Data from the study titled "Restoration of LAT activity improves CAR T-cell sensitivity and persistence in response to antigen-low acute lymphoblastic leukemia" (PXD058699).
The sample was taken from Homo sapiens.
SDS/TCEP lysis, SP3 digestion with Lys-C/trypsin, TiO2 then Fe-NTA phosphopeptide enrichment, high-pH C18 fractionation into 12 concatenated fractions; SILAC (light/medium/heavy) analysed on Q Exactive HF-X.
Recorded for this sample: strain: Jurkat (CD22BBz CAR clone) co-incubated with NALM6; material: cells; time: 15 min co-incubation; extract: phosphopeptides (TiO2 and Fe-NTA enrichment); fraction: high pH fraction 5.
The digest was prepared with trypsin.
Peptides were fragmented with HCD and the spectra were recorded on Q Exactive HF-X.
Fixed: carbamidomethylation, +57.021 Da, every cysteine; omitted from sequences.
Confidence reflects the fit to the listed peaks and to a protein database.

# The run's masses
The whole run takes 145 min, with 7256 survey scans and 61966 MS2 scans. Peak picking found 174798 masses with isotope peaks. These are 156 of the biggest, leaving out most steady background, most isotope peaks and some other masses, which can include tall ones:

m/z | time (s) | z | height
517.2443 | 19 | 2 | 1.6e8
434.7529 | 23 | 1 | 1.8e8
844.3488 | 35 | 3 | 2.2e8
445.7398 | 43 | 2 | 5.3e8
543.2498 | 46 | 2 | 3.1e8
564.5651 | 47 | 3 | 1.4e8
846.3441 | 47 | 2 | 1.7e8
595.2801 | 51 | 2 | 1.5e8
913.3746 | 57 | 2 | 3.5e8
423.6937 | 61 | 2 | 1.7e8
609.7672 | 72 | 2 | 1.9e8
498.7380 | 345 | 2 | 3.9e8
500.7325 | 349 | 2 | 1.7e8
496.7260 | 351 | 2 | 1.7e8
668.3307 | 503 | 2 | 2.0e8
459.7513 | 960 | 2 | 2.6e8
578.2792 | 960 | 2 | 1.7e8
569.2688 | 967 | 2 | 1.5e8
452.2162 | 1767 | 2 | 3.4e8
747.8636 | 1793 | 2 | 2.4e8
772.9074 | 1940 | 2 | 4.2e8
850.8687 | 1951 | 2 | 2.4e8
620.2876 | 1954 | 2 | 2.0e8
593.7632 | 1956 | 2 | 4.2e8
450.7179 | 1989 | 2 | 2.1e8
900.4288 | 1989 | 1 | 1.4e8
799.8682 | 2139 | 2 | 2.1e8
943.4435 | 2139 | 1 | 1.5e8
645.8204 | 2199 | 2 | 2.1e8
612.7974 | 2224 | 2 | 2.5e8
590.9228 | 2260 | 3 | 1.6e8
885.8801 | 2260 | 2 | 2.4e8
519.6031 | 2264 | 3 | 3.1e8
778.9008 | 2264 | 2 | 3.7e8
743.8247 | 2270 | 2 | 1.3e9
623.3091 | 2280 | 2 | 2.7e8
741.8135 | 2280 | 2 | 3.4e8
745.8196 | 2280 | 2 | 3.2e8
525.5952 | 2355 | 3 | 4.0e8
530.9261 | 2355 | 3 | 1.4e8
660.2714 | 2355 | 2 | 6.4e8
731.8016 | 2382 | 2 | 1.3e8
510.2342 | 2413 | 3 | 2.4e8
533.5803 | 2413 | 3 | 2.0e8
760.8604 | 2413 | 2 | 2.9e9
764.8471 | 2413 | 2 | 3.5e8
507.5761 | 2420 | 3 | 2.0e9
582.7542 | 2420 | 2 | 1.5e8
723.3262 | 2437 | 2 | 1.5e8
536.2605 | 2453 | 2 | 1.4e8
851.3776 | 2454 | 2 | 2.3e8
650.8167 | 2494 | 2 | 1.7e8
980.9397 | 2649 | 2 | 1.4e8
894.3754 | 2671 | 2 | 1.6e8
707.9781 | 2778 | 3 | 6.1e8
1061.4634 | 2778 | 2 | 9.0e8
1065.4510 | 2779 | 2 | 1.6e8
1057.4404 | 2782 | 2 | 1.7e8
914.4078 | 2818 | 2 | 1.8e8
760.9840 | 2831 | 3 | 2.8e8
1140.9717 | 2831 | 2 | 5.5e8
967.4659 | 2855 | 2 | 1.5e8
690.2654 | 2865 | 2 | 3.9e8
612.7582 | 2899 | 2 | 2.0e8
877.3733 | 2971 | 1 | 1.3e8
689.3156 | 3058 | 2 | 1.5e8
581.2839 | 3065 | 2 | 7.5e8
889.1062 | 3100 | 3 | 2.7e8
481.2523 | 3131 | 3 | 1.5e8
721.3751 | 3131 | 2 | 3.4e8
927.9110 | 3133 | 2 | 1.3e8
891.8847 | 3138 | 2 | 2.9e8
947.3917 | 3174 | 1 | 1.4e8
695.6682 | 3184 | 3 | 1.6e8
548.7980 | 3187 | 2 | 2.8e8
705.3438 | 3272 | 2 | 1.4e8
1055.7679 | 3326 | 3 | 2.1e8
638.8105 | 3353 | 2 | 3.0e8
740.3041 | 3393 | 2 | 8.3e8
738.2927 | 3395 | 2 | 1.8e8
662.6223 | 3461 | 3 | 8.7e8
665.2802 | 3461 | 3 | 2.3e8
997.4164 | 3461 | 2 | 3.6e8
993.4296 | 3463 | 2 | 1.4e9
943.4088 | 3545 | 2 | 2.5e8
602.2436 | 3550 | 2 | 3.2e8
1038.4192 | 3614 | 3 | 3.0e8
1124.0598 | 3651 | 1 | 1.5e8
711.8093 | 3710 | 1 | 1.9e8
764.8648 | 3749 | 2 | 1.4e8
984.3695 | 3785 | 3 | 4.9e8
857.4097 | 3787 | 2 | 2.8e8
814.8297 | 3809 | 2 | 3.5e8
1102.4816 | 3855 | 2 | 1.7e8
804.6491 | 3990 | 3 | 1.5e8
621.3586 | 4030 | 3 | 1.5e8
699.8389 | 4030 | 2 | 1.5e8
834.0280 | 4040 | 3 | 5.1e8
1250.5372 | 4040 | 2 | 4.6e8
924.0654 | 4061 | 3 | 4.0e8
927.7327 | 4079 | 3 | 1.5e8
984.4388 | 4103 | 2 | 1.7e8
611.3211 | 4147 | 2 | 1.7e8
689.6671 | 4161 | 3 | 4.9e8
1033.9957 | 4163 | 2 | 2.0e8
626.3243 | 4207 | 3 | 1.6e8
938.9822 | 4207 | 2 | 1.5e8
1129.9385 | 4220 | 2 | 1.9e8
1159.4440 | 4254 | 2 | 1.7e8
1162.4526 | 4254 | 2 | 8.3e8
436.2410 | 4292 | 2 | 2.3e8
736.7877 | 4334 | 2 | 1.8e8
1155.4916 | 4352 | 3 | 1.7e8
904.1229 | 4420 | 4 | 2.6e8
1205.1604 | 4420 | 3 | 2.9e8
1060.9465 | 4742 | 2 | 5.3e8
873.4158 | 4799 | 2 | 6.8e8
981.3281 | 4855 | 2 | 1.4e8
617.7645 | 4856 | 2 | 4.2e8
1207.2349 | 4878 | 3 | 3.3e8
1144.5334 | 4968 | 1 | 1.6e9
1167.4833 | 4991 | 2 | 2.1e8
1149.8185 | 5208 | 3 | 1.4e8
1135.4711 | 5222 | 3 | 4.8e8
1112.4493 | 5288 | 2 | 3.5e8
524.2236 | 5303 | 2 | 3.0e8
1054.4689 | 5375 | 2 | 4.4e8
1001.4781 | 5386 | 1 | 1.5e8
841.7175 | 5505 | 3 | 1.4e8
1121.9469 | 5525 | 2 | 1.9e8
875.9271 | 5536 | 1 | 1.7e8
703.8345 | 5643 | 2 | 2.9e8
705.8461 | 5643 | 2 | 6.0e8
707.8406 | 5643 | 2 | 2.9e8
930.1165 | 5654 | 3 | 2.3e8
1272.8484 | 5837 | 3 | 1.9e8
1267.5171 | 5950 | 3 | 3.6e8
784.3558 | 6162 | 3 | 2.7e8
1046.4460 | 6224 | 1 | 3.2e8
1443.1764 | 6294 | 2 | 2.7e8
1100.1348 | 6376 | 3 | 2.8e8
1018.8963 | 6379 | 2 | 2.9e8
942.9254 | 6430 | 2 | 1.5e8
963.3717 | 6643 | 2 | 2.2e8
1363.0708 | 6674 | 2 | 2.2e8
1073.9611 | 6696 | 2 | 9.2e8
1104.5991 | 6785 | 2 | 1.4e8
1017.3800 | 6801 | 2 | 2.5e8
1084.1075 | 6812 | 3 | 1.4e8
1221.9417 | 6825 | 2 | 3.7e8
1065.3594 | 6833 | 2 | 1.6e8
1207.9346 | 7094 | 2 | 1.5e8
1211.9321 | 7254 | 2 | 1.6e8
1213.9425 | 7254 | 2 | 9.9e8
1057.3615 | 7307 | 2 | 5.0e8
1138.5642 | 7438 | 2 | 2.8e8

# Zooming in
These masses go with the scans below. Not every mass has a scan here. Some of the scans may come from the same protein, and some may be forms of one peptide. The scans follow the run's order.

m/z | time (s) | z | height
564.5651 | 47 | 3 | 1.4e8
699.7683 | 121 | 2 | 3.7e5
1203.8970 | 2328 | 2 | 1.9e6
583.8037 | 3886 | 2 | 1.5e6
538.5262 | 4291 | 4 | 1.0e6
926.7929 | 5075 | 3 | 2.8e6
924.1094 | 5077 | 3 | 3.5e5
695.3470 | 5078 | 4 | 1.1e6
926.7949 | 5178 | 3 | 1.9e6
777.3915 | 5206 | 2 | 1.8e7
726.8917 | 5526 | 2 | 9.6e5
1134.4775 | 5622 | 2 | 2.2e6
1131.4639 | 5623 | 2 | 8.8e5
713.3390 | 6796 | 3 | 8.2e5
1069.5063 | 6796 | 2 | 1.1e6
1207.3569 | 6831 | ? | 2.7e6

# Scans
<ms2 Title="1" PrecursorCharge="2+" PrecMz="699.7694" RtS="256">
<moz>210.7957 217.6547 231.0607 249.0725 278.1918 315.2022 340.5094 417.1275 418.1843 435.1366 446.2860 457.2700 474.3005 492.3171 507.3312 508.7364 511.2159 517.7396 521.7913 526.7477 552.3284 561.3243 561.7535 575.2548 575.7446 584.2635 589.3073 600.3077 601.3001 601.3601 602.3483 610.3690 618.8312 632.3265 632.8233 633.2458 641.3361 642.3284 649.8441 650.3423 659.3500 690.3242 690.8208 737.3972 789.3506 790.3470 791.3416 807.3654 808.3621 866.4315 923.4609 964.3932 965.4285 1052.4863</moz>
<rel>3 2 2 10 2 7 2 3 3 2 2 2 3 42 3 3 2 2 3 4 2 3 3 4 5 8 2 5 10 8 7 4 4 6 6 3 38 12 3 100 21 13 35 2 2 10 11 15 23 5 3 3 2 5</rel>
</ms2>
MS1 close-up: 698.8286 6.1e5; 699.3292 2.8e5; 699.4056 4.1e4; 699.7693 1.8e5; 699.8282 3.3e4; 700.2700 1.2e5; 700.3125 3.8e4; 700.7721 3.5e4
Sequence: K[Label:2H(4)]R[Label:13C(6)]ET[Phospho]DDEGEDD
How sure: probable
Annotated peaks: 231.0607 y2-H2O, 249.0725 y2, 417.1275 y4-H2O, 418.1843 b6²⁺, 435.1366 y4, 507.3312 b4-H3PO4, 511.2159 b8²⁺, 526.7477 b9-H3PO4²⁺, 584.2635 b10-H3PO4²⁺, 633.2458 b10²⁺, 866.4315 b7-H3PO4, 1052.4863 b9-H3PO4

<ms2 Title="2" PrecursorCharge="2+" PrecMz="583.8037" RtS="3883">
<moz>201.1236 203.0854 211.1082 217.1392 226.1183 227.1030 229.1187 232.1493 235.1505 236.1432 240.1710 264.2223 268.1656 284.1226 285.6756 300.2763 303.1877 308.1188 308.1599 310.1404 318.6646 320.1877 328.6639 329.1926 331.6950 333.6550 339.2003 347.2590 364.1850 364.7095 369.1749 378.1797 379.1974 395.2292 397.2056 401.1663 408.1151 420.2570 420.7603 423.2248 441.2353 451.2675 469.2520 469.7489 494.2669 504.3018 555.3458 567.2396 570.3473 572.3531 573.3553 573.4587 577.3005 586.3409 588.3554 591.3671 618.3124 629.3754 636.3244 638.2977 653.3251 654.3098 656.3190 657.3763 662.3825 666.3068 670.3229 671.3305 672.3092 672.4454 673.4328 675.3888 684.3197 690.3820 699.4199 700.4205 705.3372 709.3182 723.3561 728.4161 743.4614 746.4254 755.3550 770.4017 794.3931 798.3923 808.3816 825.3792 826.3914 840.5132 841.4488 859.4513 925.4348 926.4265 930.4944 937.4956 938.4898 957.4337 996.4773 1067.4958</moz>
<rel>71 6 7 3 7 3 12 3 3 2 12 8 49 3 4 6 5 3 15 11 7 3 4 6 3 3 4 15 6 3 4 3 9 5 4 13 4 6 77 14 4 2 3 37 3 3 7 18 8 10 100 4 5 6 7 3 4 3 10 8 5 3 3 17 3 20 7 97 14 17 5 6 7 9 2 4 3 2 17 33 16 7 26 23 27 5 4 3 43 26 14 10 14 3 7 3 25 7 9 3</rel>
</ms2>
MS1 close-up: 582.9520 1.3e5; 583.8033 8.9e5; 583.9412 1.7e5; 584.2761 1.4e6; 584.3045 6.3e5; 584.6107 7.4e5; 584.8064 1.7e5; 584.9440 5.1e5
Sequence: EVPAVPET[Phospho]LK[Label:2H(4)]
How sure: confident
Annotated peaks: 201.1236 a2, 211.1082 b2-H2O, 227.1030 int. PE, 229.1187 b2, 264.2223 y2, 268.1656 int. VPA, 308.1599 b3-H2O, 347.2590 y3-H3PO4, 379.1974 b4-H2O, 397.2056 b4, 408.1151 int. PET[Phospho], 420.7603 y8-H3PO4²⁺, 469.7489 y8²⁺, 573.3553 y5-H3PO4, 653.3251 y5-H2O, 654.3098 y5-NH3, 671.3305 y5, 743.4614 y7-H3PO4, 770.4017 y6, 840.5132 y8-H3PO4, 938.4898 y8

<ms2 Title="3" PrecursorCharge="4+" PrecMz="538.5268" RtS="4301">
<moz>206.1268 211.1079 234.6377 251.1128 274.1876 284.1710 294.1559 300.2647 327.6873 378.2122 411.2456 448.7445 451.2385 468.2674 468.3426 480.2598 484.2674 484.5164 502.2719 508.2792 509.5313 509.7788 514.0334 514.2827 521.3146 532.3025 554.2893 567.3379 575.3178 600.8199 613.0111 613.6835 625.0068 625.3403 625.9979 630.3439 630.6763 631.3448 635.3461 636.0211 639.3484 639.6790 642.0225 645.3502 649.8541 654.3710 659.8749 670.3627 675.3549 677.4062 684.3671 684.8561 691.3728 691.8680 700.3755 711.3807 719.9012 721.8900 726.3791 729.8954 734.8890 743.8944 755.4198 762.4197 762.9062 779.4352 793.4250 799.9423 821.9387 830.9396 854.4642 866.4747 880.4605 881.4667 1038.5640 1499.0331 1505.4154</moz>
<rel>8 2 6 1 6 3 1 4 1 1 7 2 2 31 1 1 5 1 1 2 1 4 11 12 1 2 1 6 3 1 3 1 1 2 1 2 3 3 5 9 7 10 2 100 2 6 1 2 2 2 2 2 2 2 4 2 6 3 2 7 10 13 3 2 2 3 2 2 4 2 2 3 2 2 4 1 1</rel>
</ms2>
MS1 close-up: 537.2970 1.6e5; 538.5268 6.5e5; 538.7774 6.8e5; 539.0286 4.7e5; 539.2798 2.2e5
Sequence: FS[Phospho]LERPFRPSVTSVGHVR
How sure: confident
Annotated peaks: 206.1268 y3²⁺, 234.6377 y4²⁺, 274.1876 y2, 284.1710 y5²⁺, 294.1559 int. VGH, 327.6873 y6²⁺, 378.2122 y7²⁺, 411.2456 y3, 451.2385 y4-NH3, 468.2674 y4, 508.2792 b8-H3PO4²⁺, 514.0334 precursor-H3PO4⁴⁺, 514.2827 precursor-H3PO4⁴⁺ M+1, 532.3025 y14³⁺, 567.3379 y5, 575.3178 y15³⁺, 613.0111 y16³⁺, 649.8541 b11-H3PO4²⁺, 654.3710 y6, 700.3755 b12-H3PO4²⁺, 711.3807 y13-NH3²⁺, 719.9012 y13²⁺, 743.8944 b13-H3PO4²⁺, 755.4198 y7, 793.4250 b14-H3PO4²⁺, 821.9387 b15-H3PO4²⁺, 1038.5640 y10

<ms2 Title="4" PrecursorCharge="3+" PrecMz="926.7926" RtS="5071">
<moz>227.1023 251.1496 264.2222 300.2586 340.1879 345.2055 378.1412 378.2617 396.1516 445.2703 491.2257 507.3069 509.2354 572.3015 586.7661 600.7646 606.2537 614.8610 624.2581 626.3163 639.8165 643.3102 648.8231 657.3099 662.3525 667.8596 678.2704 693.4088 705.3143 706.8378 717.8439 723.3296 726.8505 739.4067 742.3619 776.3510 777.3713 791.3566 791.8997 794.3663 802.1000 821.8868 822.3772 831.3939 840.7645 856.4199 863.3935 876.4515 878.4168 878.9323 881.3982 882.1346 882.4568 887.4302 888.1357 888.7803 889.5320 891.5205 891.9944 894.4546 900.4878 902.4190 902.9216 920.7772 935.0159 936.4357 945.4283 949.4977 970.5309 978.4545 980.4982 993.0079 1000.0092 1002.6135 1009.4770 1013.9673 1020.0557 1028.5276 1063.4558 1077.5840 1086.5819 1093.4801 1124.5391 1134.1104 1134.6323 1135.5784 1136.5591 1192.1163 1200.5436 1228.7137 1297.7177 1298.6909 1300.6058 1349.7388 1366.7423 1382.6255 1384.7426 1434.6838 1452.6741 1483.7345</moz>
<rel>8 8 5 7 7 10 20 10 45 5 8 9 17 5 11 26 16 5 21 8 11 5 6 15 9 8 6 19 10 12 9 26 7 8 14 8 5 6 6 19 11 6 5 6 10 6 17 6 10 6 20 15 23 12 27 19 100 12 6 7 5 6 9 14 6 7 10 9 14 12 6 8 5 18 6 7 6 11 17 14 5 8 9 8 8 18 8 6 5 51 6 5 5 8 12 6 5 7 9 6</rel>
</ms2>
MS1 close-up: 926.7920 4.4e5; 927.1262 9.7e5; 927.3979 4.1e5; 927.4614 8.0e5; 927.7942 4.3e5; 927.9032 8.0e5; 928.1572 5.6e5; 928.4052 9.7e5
Sequence: EEHLDVASPDK[Label:2H(4)]ASS[Phospho]PELPVSVENIK[Label:2H(4)]
How sure: probable
Runners-up: EEHLDVASPDK[Label:2H(4)]AS[Phospho]SPELPVSVENIK[Label:2H(4)] - unlikely
The site of the modification is ambiguous.
Annotated peaks under the best match: 227.1023 int. PE, 251.1496 int. HL, 264.2222 y2, 340.1879 int. PEL, 345.2055 int. PDK[Label:2H(4)], 378.1412 b3-H2O, 378.2617 y3, 396.1516 b3, 445.2703 y8²⁺, 491.2257 b4-H2O, 507.3069 y4, 509.2354 b4, 606.2537 b5-H2O, 614.8610 y11²⁺, 624.2581 b5, 626.3163 int. PVSVEN, 639.8165 b12-H2O²⁺, 648.8231 b12²⁺, 693.4088 y6, 705.3143 b6-H2O, 723.3296 b6, 726.8505 b14-H3PO4²⁺, 776.3510 b7-H2O, 794.3663 b7, 840.7645 y23³⁺, 863.3935 b8-H2O, 881.3982 b8, 889.5320 y8, 936.4357 b17-H2O²⁺, 945.4283 b17²⁺, 949.4977 y17²⁺, 978.4545 b9, 993.0079 y18²⁺, 1002.6135 y9, 1028.5276 y19²⁺, 1086.5819 y21-H3PO4²⁺, 1093.4801 b10, 1135.5784 y21²⁺, 1192.1163 y22²⁺, 1228.7137 y11, 1297.7177 y12-H3PO4, 1452.6741 b14-H3PO4

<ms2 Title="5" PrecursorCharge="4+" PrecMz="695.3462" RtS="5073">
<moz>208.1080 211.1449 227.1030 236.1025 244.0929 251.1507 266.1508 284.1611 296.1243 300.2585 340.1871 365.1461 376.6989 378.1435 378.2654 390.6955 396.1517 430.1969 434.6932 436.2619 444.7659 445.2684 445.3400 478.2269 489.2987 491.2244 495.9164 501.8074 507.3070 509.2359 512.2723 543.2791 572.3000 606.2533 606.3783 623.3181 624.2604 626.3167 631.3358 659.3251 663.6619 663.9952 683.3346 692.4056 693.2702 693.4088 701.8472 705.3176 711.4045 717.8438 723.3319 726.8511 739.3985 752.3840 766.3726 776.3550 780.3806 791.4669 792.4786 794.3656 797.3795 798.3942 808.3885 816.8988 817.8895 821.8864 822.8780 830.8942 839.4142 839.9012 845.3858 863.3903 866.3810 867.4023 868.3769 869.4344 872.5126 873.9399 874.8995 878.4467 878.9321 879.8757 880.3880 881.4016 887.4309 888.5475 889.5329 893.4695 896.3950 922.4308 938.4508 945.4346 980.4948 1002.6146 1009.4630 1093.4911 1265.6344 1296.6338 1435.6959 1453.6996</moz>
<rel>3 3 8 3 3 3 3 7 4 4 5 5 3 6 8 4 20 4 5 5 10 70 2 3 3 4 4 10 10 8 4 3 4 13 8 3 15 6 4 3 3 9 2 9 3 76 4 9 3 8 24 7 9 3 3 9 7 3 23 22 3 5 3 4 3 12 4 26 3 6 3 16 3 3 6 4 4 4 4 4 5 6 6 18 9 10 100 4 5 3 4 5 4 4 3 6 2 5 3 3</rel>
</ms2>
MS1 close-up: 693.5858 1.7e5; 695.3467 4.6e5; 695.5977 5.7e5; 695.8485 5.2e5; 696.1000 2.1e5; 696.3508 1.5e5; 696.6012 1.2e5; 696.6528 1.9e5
Same neutral mass as scan 4, at another charge and at about the same time. A modification may sit on another residue here, which would move the fragments between the two sites. Recurring here: that scan's b10, b17²⁺, y3, y4, y6, y8, y8²⁺ and y9.
Sequence: EEHLDVASPDK[Label:2H(4)]AS[Phospho]SPELPVSVENIK[Label:2H(4)]
How sure: possible
Runners-up: EEHLDVASPDK[Label:2H(4)]ASS[Phospho]PELPVSVENIK[Label:2H(4)] - possible
The site of the modification is ambiguous.
Annotated peaks under the best match: 211.1449 int. LP, 227.1030 int. PE, 244.0929 int. EN, 251.1507 int. HL, 266.1508 int. PVS-H2O, 284.1611 int. PVS, 340.1871 int. PEL, 378.1435 b3-H2O, 378.2654 y3, 396.1517 b3, 430.1969 int. SVEN, 436.2619 y8-H2O²⁺, 445.2684 y8²⁺, 489.2987 y4-H2O, 491.2244 b4-H2O, 501.8074 y9²⁺, 507.3070 y4, 509.2359 b4, 512.2723 int. PVSVE, 606.2533 b5-H2O, 606.3783 y5, 624.2604 b5, 626.3167 int. PVSVEN, 683.3346 b13-H3PO4²⁺, 693.4088 y6, 705.3176 b6-H2O, 723.3319 b6, 726.8511 b14-H3PO4²⁺, 766.3726 a7, 776.3550 b7-H2O, 792.4786 y7, 794.3656 b7, 839.9012 b16-H3PO4²⁺, 863.3903 b8-H2O, 872.5126 y8-NH3, 879.8757 b16-H2O²⁺, 881.4016 b8, 889.5329 y8, 945.4346 b17²⁺, 1002.6146 y9, 1093.4911 b10, 1265.6344 b24-H3PO4²⁺, 1296.6338 b12

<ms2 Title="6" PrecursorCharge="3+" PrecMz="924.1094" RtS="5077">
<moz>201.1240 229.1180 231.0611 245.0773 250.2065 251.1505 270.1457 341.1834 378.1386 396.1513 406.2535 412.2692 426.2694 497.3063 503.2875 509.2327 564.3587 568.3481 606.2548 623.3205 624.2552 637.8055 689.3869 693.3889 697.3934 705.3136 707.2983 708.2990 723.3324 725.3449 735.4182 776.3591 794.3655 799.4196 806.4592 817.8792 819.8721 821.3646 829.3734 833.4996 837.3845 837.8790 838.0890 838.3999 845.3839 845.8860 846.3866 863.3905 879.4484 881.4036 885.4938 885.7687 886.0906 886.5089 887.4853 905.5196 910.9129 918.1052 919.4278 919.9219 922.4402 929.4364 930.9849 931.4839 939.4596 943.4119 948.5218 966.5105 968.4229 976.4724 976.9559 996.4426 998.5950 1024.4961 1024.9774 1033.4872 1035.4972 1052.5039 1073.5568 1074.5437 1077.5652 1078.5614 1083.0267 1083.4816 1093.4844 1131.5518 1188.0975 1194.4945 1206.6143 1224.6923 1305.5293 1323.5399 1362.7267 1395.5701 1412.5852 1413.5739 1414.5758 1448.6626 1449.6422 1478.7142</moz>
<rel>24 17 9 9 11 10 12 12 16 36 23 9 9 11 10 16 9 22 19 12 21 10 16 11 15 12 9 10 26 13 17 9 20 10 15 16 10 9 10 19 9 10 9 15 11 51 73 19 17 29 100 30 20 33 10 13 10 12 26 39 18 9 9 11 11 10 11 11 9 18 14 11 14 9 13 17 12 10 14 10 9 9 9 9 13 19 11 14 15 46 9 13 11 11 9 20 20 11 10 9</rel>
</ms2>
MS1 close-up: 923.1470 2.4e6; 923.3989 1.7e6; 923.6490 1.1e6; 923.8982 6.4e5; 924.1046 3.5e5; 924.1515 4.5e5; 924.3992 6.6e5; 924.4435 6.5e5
Against scan 4, this peptide measures about 8.05 Da lighter. Recurring here: scan 4's b3, b4, b5, b6, b7, b8 and b10. Moved by the same mass, divided by the ion's charge: that scan's y19²⁺ to 1024.4961, y21²⁺ to 1131.5518, y22²⁺ to 1188.0975, y23³⁺ to 838.0890.
Sequence: EEHLDVASPDKASS[Phospho]PELPVSVENIK
How sure: likely
Runners-up: EEHLDVASPDKAS[Phospho]SPELPVSVENIK - unlikely
The site of the modification is ambiguous.
Annotated peaks under the best match: 341.1834 int. PDK, 378.1386 b3-H2O, 396.1513 b3, 503.2875 y4, 509.2327 b4, 606.2548 b5-H2O, 624.2552 b5, 637.8055 b12-H2O²⁺, 689.3869 y6, 705.3136 b6-H2O, 723.3324 b6, 776.3591 b7-H2O, 794.3655 b7, 837.8790 b16-H3PO4²⁺, 838.0890 y23³⁺, 863.3905 b8-H2O, 881.4036 b8, 885.4938 y8, 918.1052 precursor-H2O³⁺, 943.4119 b17²⁺, 998.5950 y9, 1024.4961 y19²⁺, 1093.4844 b10, 1131.5518 y21²⁺, 1188.0975 y22²⁺, 1224.6923 y11, 1448.6626 b14-H3PO4, 1478.7142 y13

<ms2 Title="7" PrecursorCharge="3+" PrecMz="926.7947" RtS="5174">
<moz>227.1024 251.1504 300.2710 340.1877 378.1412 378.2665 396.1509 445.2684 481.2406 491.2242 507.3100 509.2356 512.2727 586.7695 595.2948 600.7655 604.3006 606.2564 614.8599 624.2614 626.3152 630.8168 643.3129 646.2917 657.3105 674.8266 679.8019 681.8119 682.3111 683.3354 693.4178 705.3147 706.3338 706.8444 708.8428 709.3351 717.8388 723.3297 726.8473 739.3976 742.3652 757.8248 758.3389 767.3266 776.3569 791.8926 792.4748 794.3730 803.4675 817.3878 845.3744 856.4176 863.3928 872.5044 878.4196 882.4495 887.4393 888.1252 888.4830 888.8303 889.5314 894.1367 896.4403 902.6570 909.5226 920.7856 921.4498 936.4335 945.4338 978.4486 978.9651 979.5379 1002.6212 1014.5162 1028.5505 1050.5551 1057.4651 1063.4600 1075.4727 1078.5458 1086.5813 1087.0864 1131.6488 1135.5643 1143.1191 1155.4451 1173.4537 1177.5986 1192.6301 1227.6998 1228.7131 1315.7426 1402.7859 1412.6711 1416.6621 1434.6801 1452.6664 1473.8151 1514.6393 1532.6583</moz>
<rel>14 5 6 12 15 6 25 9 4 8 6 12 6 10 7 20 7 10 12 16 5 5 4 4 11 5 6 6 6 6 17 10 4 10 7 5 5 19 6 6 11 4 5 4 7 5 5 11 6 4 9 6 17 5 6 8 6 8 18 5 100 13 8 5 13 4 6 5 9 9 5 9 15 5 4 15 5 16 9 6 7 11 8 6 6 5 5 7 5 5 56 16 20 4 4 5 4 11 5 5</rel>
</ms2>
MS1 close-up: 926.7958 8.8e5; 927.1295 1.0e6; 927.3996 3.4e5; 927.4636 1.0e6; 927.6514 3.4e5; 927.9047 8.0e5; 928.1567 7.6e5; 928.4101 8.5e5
The same precursor as scan 4, but 2 min later. A modification may sit on another residue here, which would move the fragments between the two sites. Shared peaks include scan 4's y4, y6, y8, y8²⁺, y9, y11, y11²⁺ and y21²⁺.
Sequence: EEHLDVAS[Phospho]PDK[Label:2H(4)]ASSPELPVSVENIK[Label:2H(4)]
How sure: confident
Annotated peaks: 227.1024 int. PE, 251.1504 int. HL, 340.1877 int. PEL, 378.1412 b3-H2O, 378.2665 y3, 396.1509 b3, 445.2684 y8²⁺, 481.2406 a4, 491.2242 b4-H2O, 507.3100 y4, 509.2356 b4, 512.2727 int. PVSVE, 604.3006 b11-H3PO4²⁺, 606.2564 b5-H2O, 614.8599 y11²⁺, 624.2614 b5, 626.3152 int. PVSVEN, 679.8019 b12-H2O²⁺, 683.3354 b13-H3PO4²⁺, 693.4178 y6, 705.3147 b6-H2O, 723.3297 b6, 726.8473 b14-H3PO4²⁺, 767.3266 b14-NH3²⁺, 776.3569 b7-H2O, 792.4748 y7, 794.3730 b7, 803.4675 y15²⁺, 863.3928 b8-H3PO4, 872.5044 y8-NH3, 889.5314 y8, 894.1367 precursor-H3PO4³⁺, 896.4403 b17-H3PO4²⁺, 909.5226 y17²⁺, 920.7856 precursor-H2O³⁺, 936.4335 b17-H2O²⁺, 945.4338 b17²⁺, 979.5379 y19-H3PO4²⁺, 1002.6212 y9, 1075.4727 b10-H3PO4, 1086.5813 y21-H3PO4²⁺, 1087.0864 y21-H3PO4²⁺ M+1, 1131.6488 y10, 1135.5643 y21²⁺, 1143.1191 y22-H3PO4²⁺, 1155.4451 b10-H2O, 1173.4537 b10, 1228.7131 y11, 1315.7426 y12, 1402.7859 y13, 1452.6664 b14-H3PO4, 1473.8151 y14, 1532.6583 b14-H2O

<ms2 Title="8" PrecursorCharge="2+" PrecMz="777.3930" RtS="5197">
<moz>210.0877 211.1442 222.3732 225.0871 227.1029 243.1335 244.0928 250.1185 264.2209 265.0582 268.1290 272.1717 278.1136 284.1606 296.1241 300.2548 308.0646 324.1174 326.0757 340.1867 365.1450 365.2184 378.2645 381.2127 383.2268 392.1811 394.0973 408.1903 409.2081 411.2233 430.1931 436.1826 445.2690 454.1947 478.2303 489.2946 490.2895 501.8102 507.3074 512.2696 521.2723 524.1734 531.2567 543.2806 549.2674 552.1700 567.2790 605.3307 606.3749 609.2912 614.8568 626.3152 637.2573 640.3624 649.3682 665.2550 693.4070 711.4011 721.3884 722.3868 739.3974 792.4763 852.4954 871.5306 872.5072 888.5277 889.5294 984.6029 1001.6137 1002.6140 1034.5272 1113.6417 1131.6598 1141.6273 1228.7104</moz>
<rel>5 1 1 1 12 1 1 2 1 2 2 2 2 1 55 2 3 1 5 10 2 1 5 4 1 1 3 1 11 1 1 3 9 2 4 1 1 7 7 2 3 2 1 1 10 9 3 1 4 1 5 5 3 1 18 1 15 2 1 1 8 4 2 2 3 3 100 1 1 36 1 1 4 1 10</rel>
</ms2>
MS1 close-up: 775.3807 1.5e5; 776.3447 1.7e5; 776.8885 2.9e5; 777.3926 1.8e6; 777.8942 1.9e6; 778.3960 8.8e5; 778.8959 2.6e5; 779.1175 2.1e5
Compared with scan 4, this peptide measures about 1224.58 Da lighter. The peaks in common include scan 4's y3, y4, y6, y8, y8²⁺, y9, y11 and y11²⁺.
Sequence: ASS[Phospho]PELPVSVENIK[Label:2H(4)]
How sure: confident
Annotated peaks: 211.1442 int. LP, 227.1029 int. PE, 243.1335 int. EL, 244.0928 int. EN, 264.2209 y2, 265.0582 int. S[Phospho]P, 284.1606 int. PVS, 308.0646 b3-H2O, 326.0757 b3, 340.1867 int. PEL, 378.2645 y3, 383.2268 int. PVSV, 430.1931 int. SVEN, 445.2690 y8²⁺, 454.1947 b5-H3PO4, 489.2946 y4-H2O, 501.8102 y9²⁺, 507.3074 y4, 512.2696 int. PVSVE, 524.1734 a5, 552.1700 b5, 567.2790 b6-H3PO4, 606.3749 y5, 614.8568 y11²⁺, 626.3152 int. PVSVEN, 637.2573 a6, 649.3682 y12-H3PO4²⁺, 665.2550 b6, 693.4070 y6, 792.4763 y7, 872.5072 y8-NH3, 889.5294 y8, 984.6029 y9-H2O, 1002.6140 y9, 1113.6417 y10-H2O, 1131.6598 y10, 1228.7104 y11

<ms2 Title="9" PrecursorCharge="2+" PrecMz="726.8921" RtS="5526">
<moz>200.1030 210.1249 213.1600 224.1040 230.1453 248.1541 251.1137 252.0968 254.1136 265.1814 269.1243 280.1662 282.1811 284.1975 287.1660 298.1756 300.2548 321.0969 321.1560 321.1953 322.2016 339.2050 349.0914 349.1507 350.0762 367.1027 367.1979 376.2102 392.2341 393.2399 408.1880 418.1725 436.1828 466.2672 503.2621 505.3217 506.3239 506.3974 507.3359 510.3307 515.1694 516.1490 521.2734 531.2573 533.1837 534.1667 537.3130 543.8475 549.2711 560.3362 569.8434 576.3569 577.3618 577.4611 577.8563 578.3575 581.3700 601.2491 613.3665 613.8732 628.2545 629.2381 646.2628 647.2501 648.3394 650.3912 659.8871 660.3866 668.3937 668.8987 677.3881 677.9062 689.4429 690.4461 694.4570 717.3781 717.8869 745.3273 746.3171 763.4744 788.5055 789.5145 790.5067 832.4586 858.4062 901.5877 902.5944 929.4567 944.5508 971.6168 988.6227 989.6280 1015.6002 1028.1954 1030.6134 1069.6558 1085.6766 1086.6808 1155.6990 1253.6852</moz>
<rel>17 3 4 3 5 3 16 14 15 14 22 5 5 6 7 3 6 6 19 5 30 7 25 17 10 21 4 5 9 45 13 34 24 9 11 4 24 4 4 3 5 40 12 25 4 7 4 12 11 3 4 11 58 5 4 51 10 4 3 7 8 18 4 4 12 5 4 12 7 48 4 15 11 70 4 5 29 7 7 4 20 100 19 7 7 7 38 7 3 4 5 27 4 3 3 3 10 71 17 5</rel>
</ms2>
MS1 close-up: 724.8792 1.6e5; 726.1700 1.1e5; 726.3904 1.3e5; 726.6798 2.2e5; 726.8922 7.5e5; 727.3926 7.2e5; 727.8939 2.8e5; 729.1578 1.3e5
Sequence: QAS[Phospho]PSIVIALAGNK[Label:2H(4)]
How sure: confident
Annotated peaks: 200.1030 b2, 213.1600 int. IV, 248.1541 y2-NH3, 265.1814 y2, 269.1243 b3-H3PO4, 280.1662 int. PSI-H2O, 284.1975 int. VIA, 298.1756 int. PSI, 322.2016 y3, 349.0914 b3-H2O, 350.0762 b3-NH3, 367.1027 b3, 376.2102 y4-NH3, 393.2399 y4, 506.3239 y5, 510.3307 int. PSIVI, 534.1667 b5-NH3, 543.8475 y11²⁺, 560.3362 y6-NH3, 577.3618 y6, 578.3575 y12-H3PO4²⁺, 581.3700 int. PSIVIA, 613.8732 y13-H3PO4²⁺, 646.2628 b6-H2O, 647.2501 b6-NH3, 677.9062 precursor-H3PO4²⁺, 690.4461 y7, 717.8869 precursor-H2O²⁺, 745.3273 b7-H2O, 746.3171 b7-NH3, 789.5145 y8, 858.4062 b8-H2O, 902.5944 y9, 929.4567 b9-H2O, 971.6168 y10-H2O, 989.6280 y10, 1069.6558 y11-NH3, 1086.6808 y11, 1155.6990 y12-H3PO4, 1253.6852 y12

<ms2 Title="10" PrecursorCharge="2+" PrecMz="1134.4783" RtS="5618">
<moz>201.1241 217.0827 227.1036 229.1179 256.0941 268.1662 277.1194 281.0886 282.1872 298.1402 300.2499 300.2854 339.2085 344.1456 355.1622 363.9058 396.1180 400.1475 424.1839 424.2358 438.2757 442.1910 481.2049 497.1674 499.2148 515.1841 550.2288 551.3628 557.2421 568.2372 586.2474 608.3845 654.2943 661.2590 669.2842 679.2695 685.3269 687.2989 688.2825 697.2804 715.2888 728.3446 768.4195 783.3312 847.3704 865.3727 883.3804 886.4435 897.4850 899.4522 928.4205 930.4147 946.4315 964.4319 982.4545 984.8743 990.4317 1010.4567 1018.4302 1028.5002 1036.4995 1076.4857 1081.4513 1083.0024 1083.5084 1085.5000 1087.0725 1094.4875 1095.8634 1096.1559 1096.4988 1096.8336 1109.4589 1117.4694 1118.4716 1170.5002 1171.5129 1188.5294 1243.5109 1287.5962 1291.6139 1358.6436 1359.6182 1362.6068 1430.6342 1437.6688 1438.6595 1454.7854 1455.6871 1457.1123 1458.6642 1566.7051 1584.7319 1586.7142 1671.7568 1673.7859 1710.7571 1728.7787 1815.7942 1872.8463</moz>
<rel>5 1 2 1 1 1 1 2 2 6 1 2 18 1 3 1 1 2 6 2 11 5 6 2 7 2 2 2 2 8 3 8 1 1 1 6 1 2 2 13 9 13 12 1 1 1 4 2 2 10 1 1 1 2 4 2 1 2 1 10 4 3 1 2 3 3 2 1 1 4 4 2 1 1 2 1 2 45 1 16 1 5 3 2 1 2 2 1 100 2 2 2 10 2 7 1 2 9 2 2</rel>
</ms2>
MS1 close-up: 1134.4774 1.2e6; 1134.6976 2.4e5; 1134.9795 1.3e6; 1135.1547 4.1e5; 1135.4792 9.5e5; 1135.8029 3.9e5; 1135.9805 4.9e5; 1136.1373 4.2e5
Sequence: S[Phospho]LDGSGSEPAVCEMCGIVGTR[Label:13C(6)]
How sure: probable
Annotated peaks: 201.1241 int. LD-CO, 217.0827 int. SE, 227.1036 int. EP, 229.1179 int. LD, 268.1662 int. PAV, 281.0886 b2, 282.1872 y2, 298.1402 b3-H3PO4, 339.2085 y3, 355.1622 b4-H3PO4, 396.1180 b3, 438.2757 y4, 442.1910 b5-H3PO4, 499.2148 b6-H3PO4, 551.3628 y5, 557.2421 int. PAVCE, 586.2474 b7-H3PO4, 608.3845 y6, 688.2825 int. PAVCEM, 715.2888 b8-H3PO4, 728.3446 y13²⁺, 768.4195 y7, 883.3804 b10-H3PO4, 899.4522 y8, 928.4205 y18-NH3²⁺, 982.4545 b11-H3PO4, 1028.5002 y9, 1085.5000 precursor-H3PO4²⁺, 1170.5002 y10-H2O, 1171.5129 y10-NH3, 1188.5294 y10, 1287.5962 y11, 1358.6436 y12, 1437.6688 y13-H2O, 1438.6595 y13-NH3, 1455.6871 y13, 1566.7051 y14-H2O, 1584.7319 y14, 1671.7568 y15, 1710.7571 y16-H2O, 1728.7787 y16, 1815.7942 y17, 1872.8463 y18

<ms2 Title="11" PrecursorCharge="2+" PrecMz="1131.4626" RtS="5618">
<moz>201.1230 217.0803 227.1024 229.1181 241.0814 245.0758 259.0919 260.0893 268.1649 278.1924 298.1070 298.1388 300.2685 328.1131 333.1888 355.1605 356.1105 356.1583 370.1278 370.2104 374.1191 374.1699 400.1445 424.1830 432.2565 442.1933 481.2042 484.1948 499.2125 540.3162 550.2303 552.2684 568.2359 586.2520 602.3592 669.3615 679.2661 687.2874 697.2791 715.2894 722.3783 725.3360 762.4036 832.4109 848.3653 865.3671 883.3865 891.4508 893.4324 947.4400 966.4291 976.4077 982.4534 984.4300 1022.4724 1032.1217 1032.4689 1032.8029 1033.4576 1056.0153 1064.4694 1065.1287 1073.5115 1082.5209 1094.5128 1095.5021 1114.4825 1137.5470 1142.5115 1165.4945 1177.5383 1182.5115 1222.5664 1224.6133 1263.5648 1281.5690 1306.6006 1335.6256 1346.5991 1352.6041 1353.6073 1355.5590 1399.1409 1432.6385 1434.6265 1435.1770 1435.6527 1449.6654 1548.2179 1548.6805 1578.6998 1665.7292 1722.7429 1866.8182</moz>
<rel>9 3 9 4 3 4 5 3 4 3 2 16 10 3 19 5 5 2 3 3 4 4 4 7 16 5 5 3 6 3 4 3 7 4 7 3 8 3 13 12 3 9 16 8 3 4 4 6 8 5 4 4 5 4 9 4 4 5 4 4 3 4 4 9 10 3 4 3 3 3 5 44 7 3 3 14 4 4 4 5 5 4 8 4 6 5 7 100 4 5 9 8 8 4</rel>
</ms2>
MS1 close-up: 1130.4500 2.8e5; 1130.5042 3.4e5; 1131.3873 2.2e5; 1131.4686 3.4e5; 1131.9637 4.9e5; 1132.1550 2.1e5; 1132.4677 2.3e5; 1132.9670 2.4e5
Relative to scan 10, this peptide measures about 6.03 Da lighter. Shifted by that mass: that scan's y6 to 602.3592, y7 to 762.4036, y8 to 893.4324, y9 to 1022.4724, y10 to 1182.5115.
Sequence: S[Phospho]LDGSGSEPAVCEMCGIVGTR
How sure: probable
Runners-up: SLDGS[Phospho]GSEPAVCEMCGIVGTR - unlikely
The site of the modification is ambiguous.
Annotated peaks under the best match: 201.1230 int. LD-CO, 217.0803 int. SE, 227.1024 int. EP, 229.1181 int. LD, 260.0893 int. DGS, 268.1649 int. PAV, 298.1388 b3-H3PO4, 333.1888 y3, 355.1605 b4-H3PO4, 432.2565 y4, 442.1933 b5-H3PO4, 499.2125 b6-H3PO4, 586.2520 b7-H3PO4, 602.3592 y6, 715.2894 b8-H3PO4, 725.3360 y13²⁺, 762.4036 y7, 883.3865 b10-H3PO4, 893.4324 y8, 982.4534 b11-H3PO4, 1022.4724 y9, 1165.4945 y10-NH3, 1182.5115 y10, 1263.5648 y11-H2O, 1281.5690 y11, 1352.6041 y12, 1353.6073 y12 M+1, 1432.6385 y13-NH3, 1449.6654 y13, 1578.6998 y14, 1665.7292 y15, 1722.7429 y16, 1866.8182 y18

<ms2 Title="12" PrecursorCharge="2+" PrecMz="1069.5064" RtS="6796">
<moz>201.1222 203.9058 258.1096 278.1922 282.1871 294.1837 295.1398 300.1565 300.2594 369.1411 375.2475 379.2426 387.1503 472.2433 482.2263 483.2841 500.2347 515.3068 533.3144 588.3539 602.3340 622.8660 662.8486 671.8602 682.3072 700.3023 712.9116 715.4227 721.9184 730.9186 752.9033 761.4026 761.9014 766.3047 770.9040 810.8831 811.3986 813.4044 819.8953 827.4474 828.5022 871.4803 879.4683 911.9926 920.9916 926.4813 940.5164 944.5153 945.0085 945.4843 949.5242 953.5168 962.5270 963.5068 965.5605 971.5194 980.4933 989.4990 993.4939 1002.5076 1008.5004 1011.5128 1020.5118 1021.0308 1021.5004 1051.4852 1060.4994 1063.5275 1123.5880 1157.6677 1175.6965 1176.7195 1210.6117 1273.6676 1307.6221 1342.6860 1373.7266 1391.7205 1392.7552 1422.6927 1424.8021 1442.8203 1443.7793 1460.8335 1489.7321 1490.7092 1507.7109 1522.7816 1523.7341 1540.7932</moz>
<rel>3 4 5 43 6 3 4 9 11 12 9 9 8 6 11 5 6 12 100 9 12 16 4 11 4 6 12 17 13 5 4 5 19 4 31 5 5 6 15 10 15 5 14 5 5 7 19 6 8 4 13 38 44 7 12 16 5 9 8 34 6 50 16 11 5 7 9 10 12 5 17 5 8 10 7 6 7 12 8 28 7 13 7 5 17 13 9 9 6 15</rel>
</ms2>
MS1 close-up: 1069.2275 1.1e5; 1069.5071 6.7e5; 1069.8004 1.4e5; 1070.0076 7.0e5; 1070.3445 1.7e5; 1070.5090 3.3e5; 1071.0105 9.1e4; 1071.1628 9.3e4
Sequence: EAGELPTS[Phospho]PLHLLS[Phospho]PGTPR[Label:13C(6)]
How sure: confident
Annotated peaks: 258.1096 b3, 278.1922 y2, 300.1565 int. GEL, 369.1411 b4-H2O, 379.2426 y3, 387.1503 b4, 472.2433 a5, 482.2263 b5-H2O, 483.2841 y9-H3PO4²⁺, 500.2347 b5, 515.3068 y5-H2O, 533.3144 y5, 588.3539 y11-H3PO4²⁺, 602.3340 y6-H3PO4, 671.8602 y12-H3PO4²⁺, 682.3072 y6-H2O, 700.3023 y6, 715.4227 y7-H3PO4, 770.9040 y14-H3PO4²⁺, 810.8831 y14-H2O²⁺, 813.4044 y7, 819.8953 y14²⁺, 827.4474 y15-H3PO4²⁺, 828.5022 y8-H3PO4, 926.4813 y8, 965.5605 y9-H3PO4, 1020.5118 precursor-H3PO4²⁺, 1060.4994 precursor-H2O²⁺, 1063.5275 y9, 1175.6965 y11-H3PO4, 1273.6676 y11, 1307.6221 b12-H2O, 1342.6860 y12-H3PO4, 1507.7109 b14-H3PO4, 1523.7341 y13-H2O, 1540.7932 y14-H3PO4

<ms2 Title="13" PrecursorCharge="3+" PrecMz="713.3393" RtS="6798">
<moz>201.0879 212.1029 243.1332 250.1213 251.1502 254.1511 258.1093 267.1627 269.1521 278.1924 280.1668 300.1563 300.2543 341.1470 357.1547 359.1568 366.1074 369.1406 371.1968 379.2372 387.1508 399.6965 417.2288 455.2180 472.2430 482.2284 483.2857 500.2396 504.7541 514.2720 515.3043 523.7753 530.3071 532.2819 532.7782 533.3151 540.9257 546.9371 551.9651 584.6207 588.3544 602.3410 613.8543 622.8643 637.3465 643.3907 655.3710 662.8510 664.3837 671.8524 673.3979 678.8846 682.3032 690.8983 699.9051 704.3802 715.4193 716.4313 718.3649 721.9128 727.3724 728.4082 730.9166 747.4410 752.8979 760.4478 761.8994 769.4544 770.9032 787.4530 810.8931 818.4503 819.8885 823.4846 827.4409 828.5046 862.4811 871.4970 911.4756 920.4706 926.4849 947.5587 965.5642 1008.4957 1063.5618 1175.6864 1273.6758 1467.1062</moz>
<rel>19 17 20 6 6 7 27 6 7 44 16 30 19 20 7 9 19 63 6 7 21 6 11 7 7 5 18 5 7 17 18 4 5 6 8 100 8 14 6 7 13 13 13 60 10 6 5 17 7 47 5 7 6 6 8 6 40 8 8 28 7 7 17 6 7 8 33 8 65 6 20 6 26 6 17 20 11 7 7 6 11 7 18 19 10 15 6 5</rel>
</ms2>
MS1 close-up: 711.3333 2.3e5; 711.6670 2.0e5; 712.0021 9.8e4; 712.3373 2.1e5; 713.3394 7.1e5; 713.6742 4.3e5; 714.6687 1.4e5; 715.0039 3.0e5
Same neutral mass as scan 12, in a different charge state and at about the same time. Shared peaks include that scan's b4, b5, y2, y3, y5, y8, y11 and y14²⁺.
Sequence: EAGELPTS[Phospho]PLHLLS[Phospho]PGTPR[Label:13C(6)]
How sure: confident
Annotated peaks: 201.0879 b2, 243.1332 int. EL, 251.1502 int. LH, 258.1093 b3, 267.1627 y5²⁺, 278.1924 y2, 300.1563 int. GEL, 359.1568 a4, 366.1074 int. PTS[Phospho], 369.1406 b4-H2O, 371.1968 int. AGEL, 379.2372 y3, 387.1508 b4, 472.2430 a5, 482.2284 b5-H2O, 483.2857 y9-H3PO4²⁺, 500.2396 b5, 515.3043 y5-H2O, 532.2819 y9²⁺, 533.3151 y5, 588.3544 y11-H3PO4²⁺, 602.3410 y6-H3PO4, 637.3465 y11²⁺, 671.8524 y12-H3PO4²⁺, 682.3032 y6-H2O, 715.4193 y7-H3PO4, 770.9032 y14-H3PO4²⁺, 810.8931 y14-H2O²⁺, 819.8885 y14²⁺, 827.4409 y15-H3PO4²⁺, 828.5046 y8-H3PO4, 920.4706 y17-H3PO4²⁺, 926.4849 y8, 965.5642 y9-H3PO4, 1175.6864 y11-H3PO4, 1273.6758 y11

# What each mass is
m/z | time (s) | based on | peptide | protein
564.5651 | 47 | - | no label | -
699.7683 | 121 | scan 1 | K[Label:2H(4)]R[Label:13C(6)]ET[Phospho]DDEGEDD | ANP32B
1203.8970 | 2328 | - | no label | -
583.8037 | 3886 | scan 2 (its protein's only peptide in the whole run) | EVPAVPET[Phospho]LK[Label:2H(4)] | RPL7 (rests on one peptide)
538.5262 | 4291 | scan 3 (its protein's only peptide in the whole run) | FS[Phospho]LERPFRPSVTSVGHVR | CARD11 (rests on one peptide)
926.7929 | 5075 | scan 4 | EEHLDVASPDK[Label:2H(4)]ASS[Phospho]PELPVSVENIK[Label:2H(4)] (site uncertain) | L3MBTL2
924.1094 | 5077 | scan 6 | EEHLDVASPDKASS[Phospho]PELPVSVENIK (site uncertain) | L3MBTL2
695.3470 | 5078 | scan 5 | EEHLDVASPDK[Label:2H(4)]AS[Phospho]SPELPVSVENIK[Label:2H(4)] (site uncertain) | L3MBTL2
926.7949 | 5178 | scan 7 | EEHLDVAS[Phospho]PDK[Label:2H(4)]ASSPELPVSVENIK[Label:2H(4)] | L3MBTL2
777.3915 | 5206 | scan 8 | ASS[Phospho]PELPVSVENIK[Label:2H(4)] | L3MBTL2
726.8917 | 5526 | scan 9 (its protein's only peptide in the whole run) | QAS[Phospho]PSIVIALAGNK[Label:2H(4)] | RAB5B (rests on one peptide)
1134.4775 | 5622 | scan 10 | S[Phospho]LDGSGSEPAVCEMCGIVGTR[Label:13C(6)] | L3MBTL2
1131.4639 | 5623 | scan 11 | S[Phospho]LDGSGSEPAVCEMCGIVGTR (site uncertain) | L3MBTL2
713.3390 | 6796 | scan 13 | EAGELPTS[Phospho]PLHLLS[Phospho]PGTPR[Label:13C(6)] | L3MBTL2
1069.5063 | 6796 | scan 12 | EAGELPTS[Phospho]PLHLLS[Phospho]PGTPR[Label:13C(6)] | L3MBTL2
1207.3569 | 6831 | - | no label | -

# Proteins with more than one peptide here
- Scans 4, 5, 6, 7, 8, 10, 11, 12 and 13: 4 peptides of Lethal(3)malignant brain tumor-like protein 2 (L3MBTL2, Q969R5). These scans cover residues 60-99 and 676-700 of its 705 residues.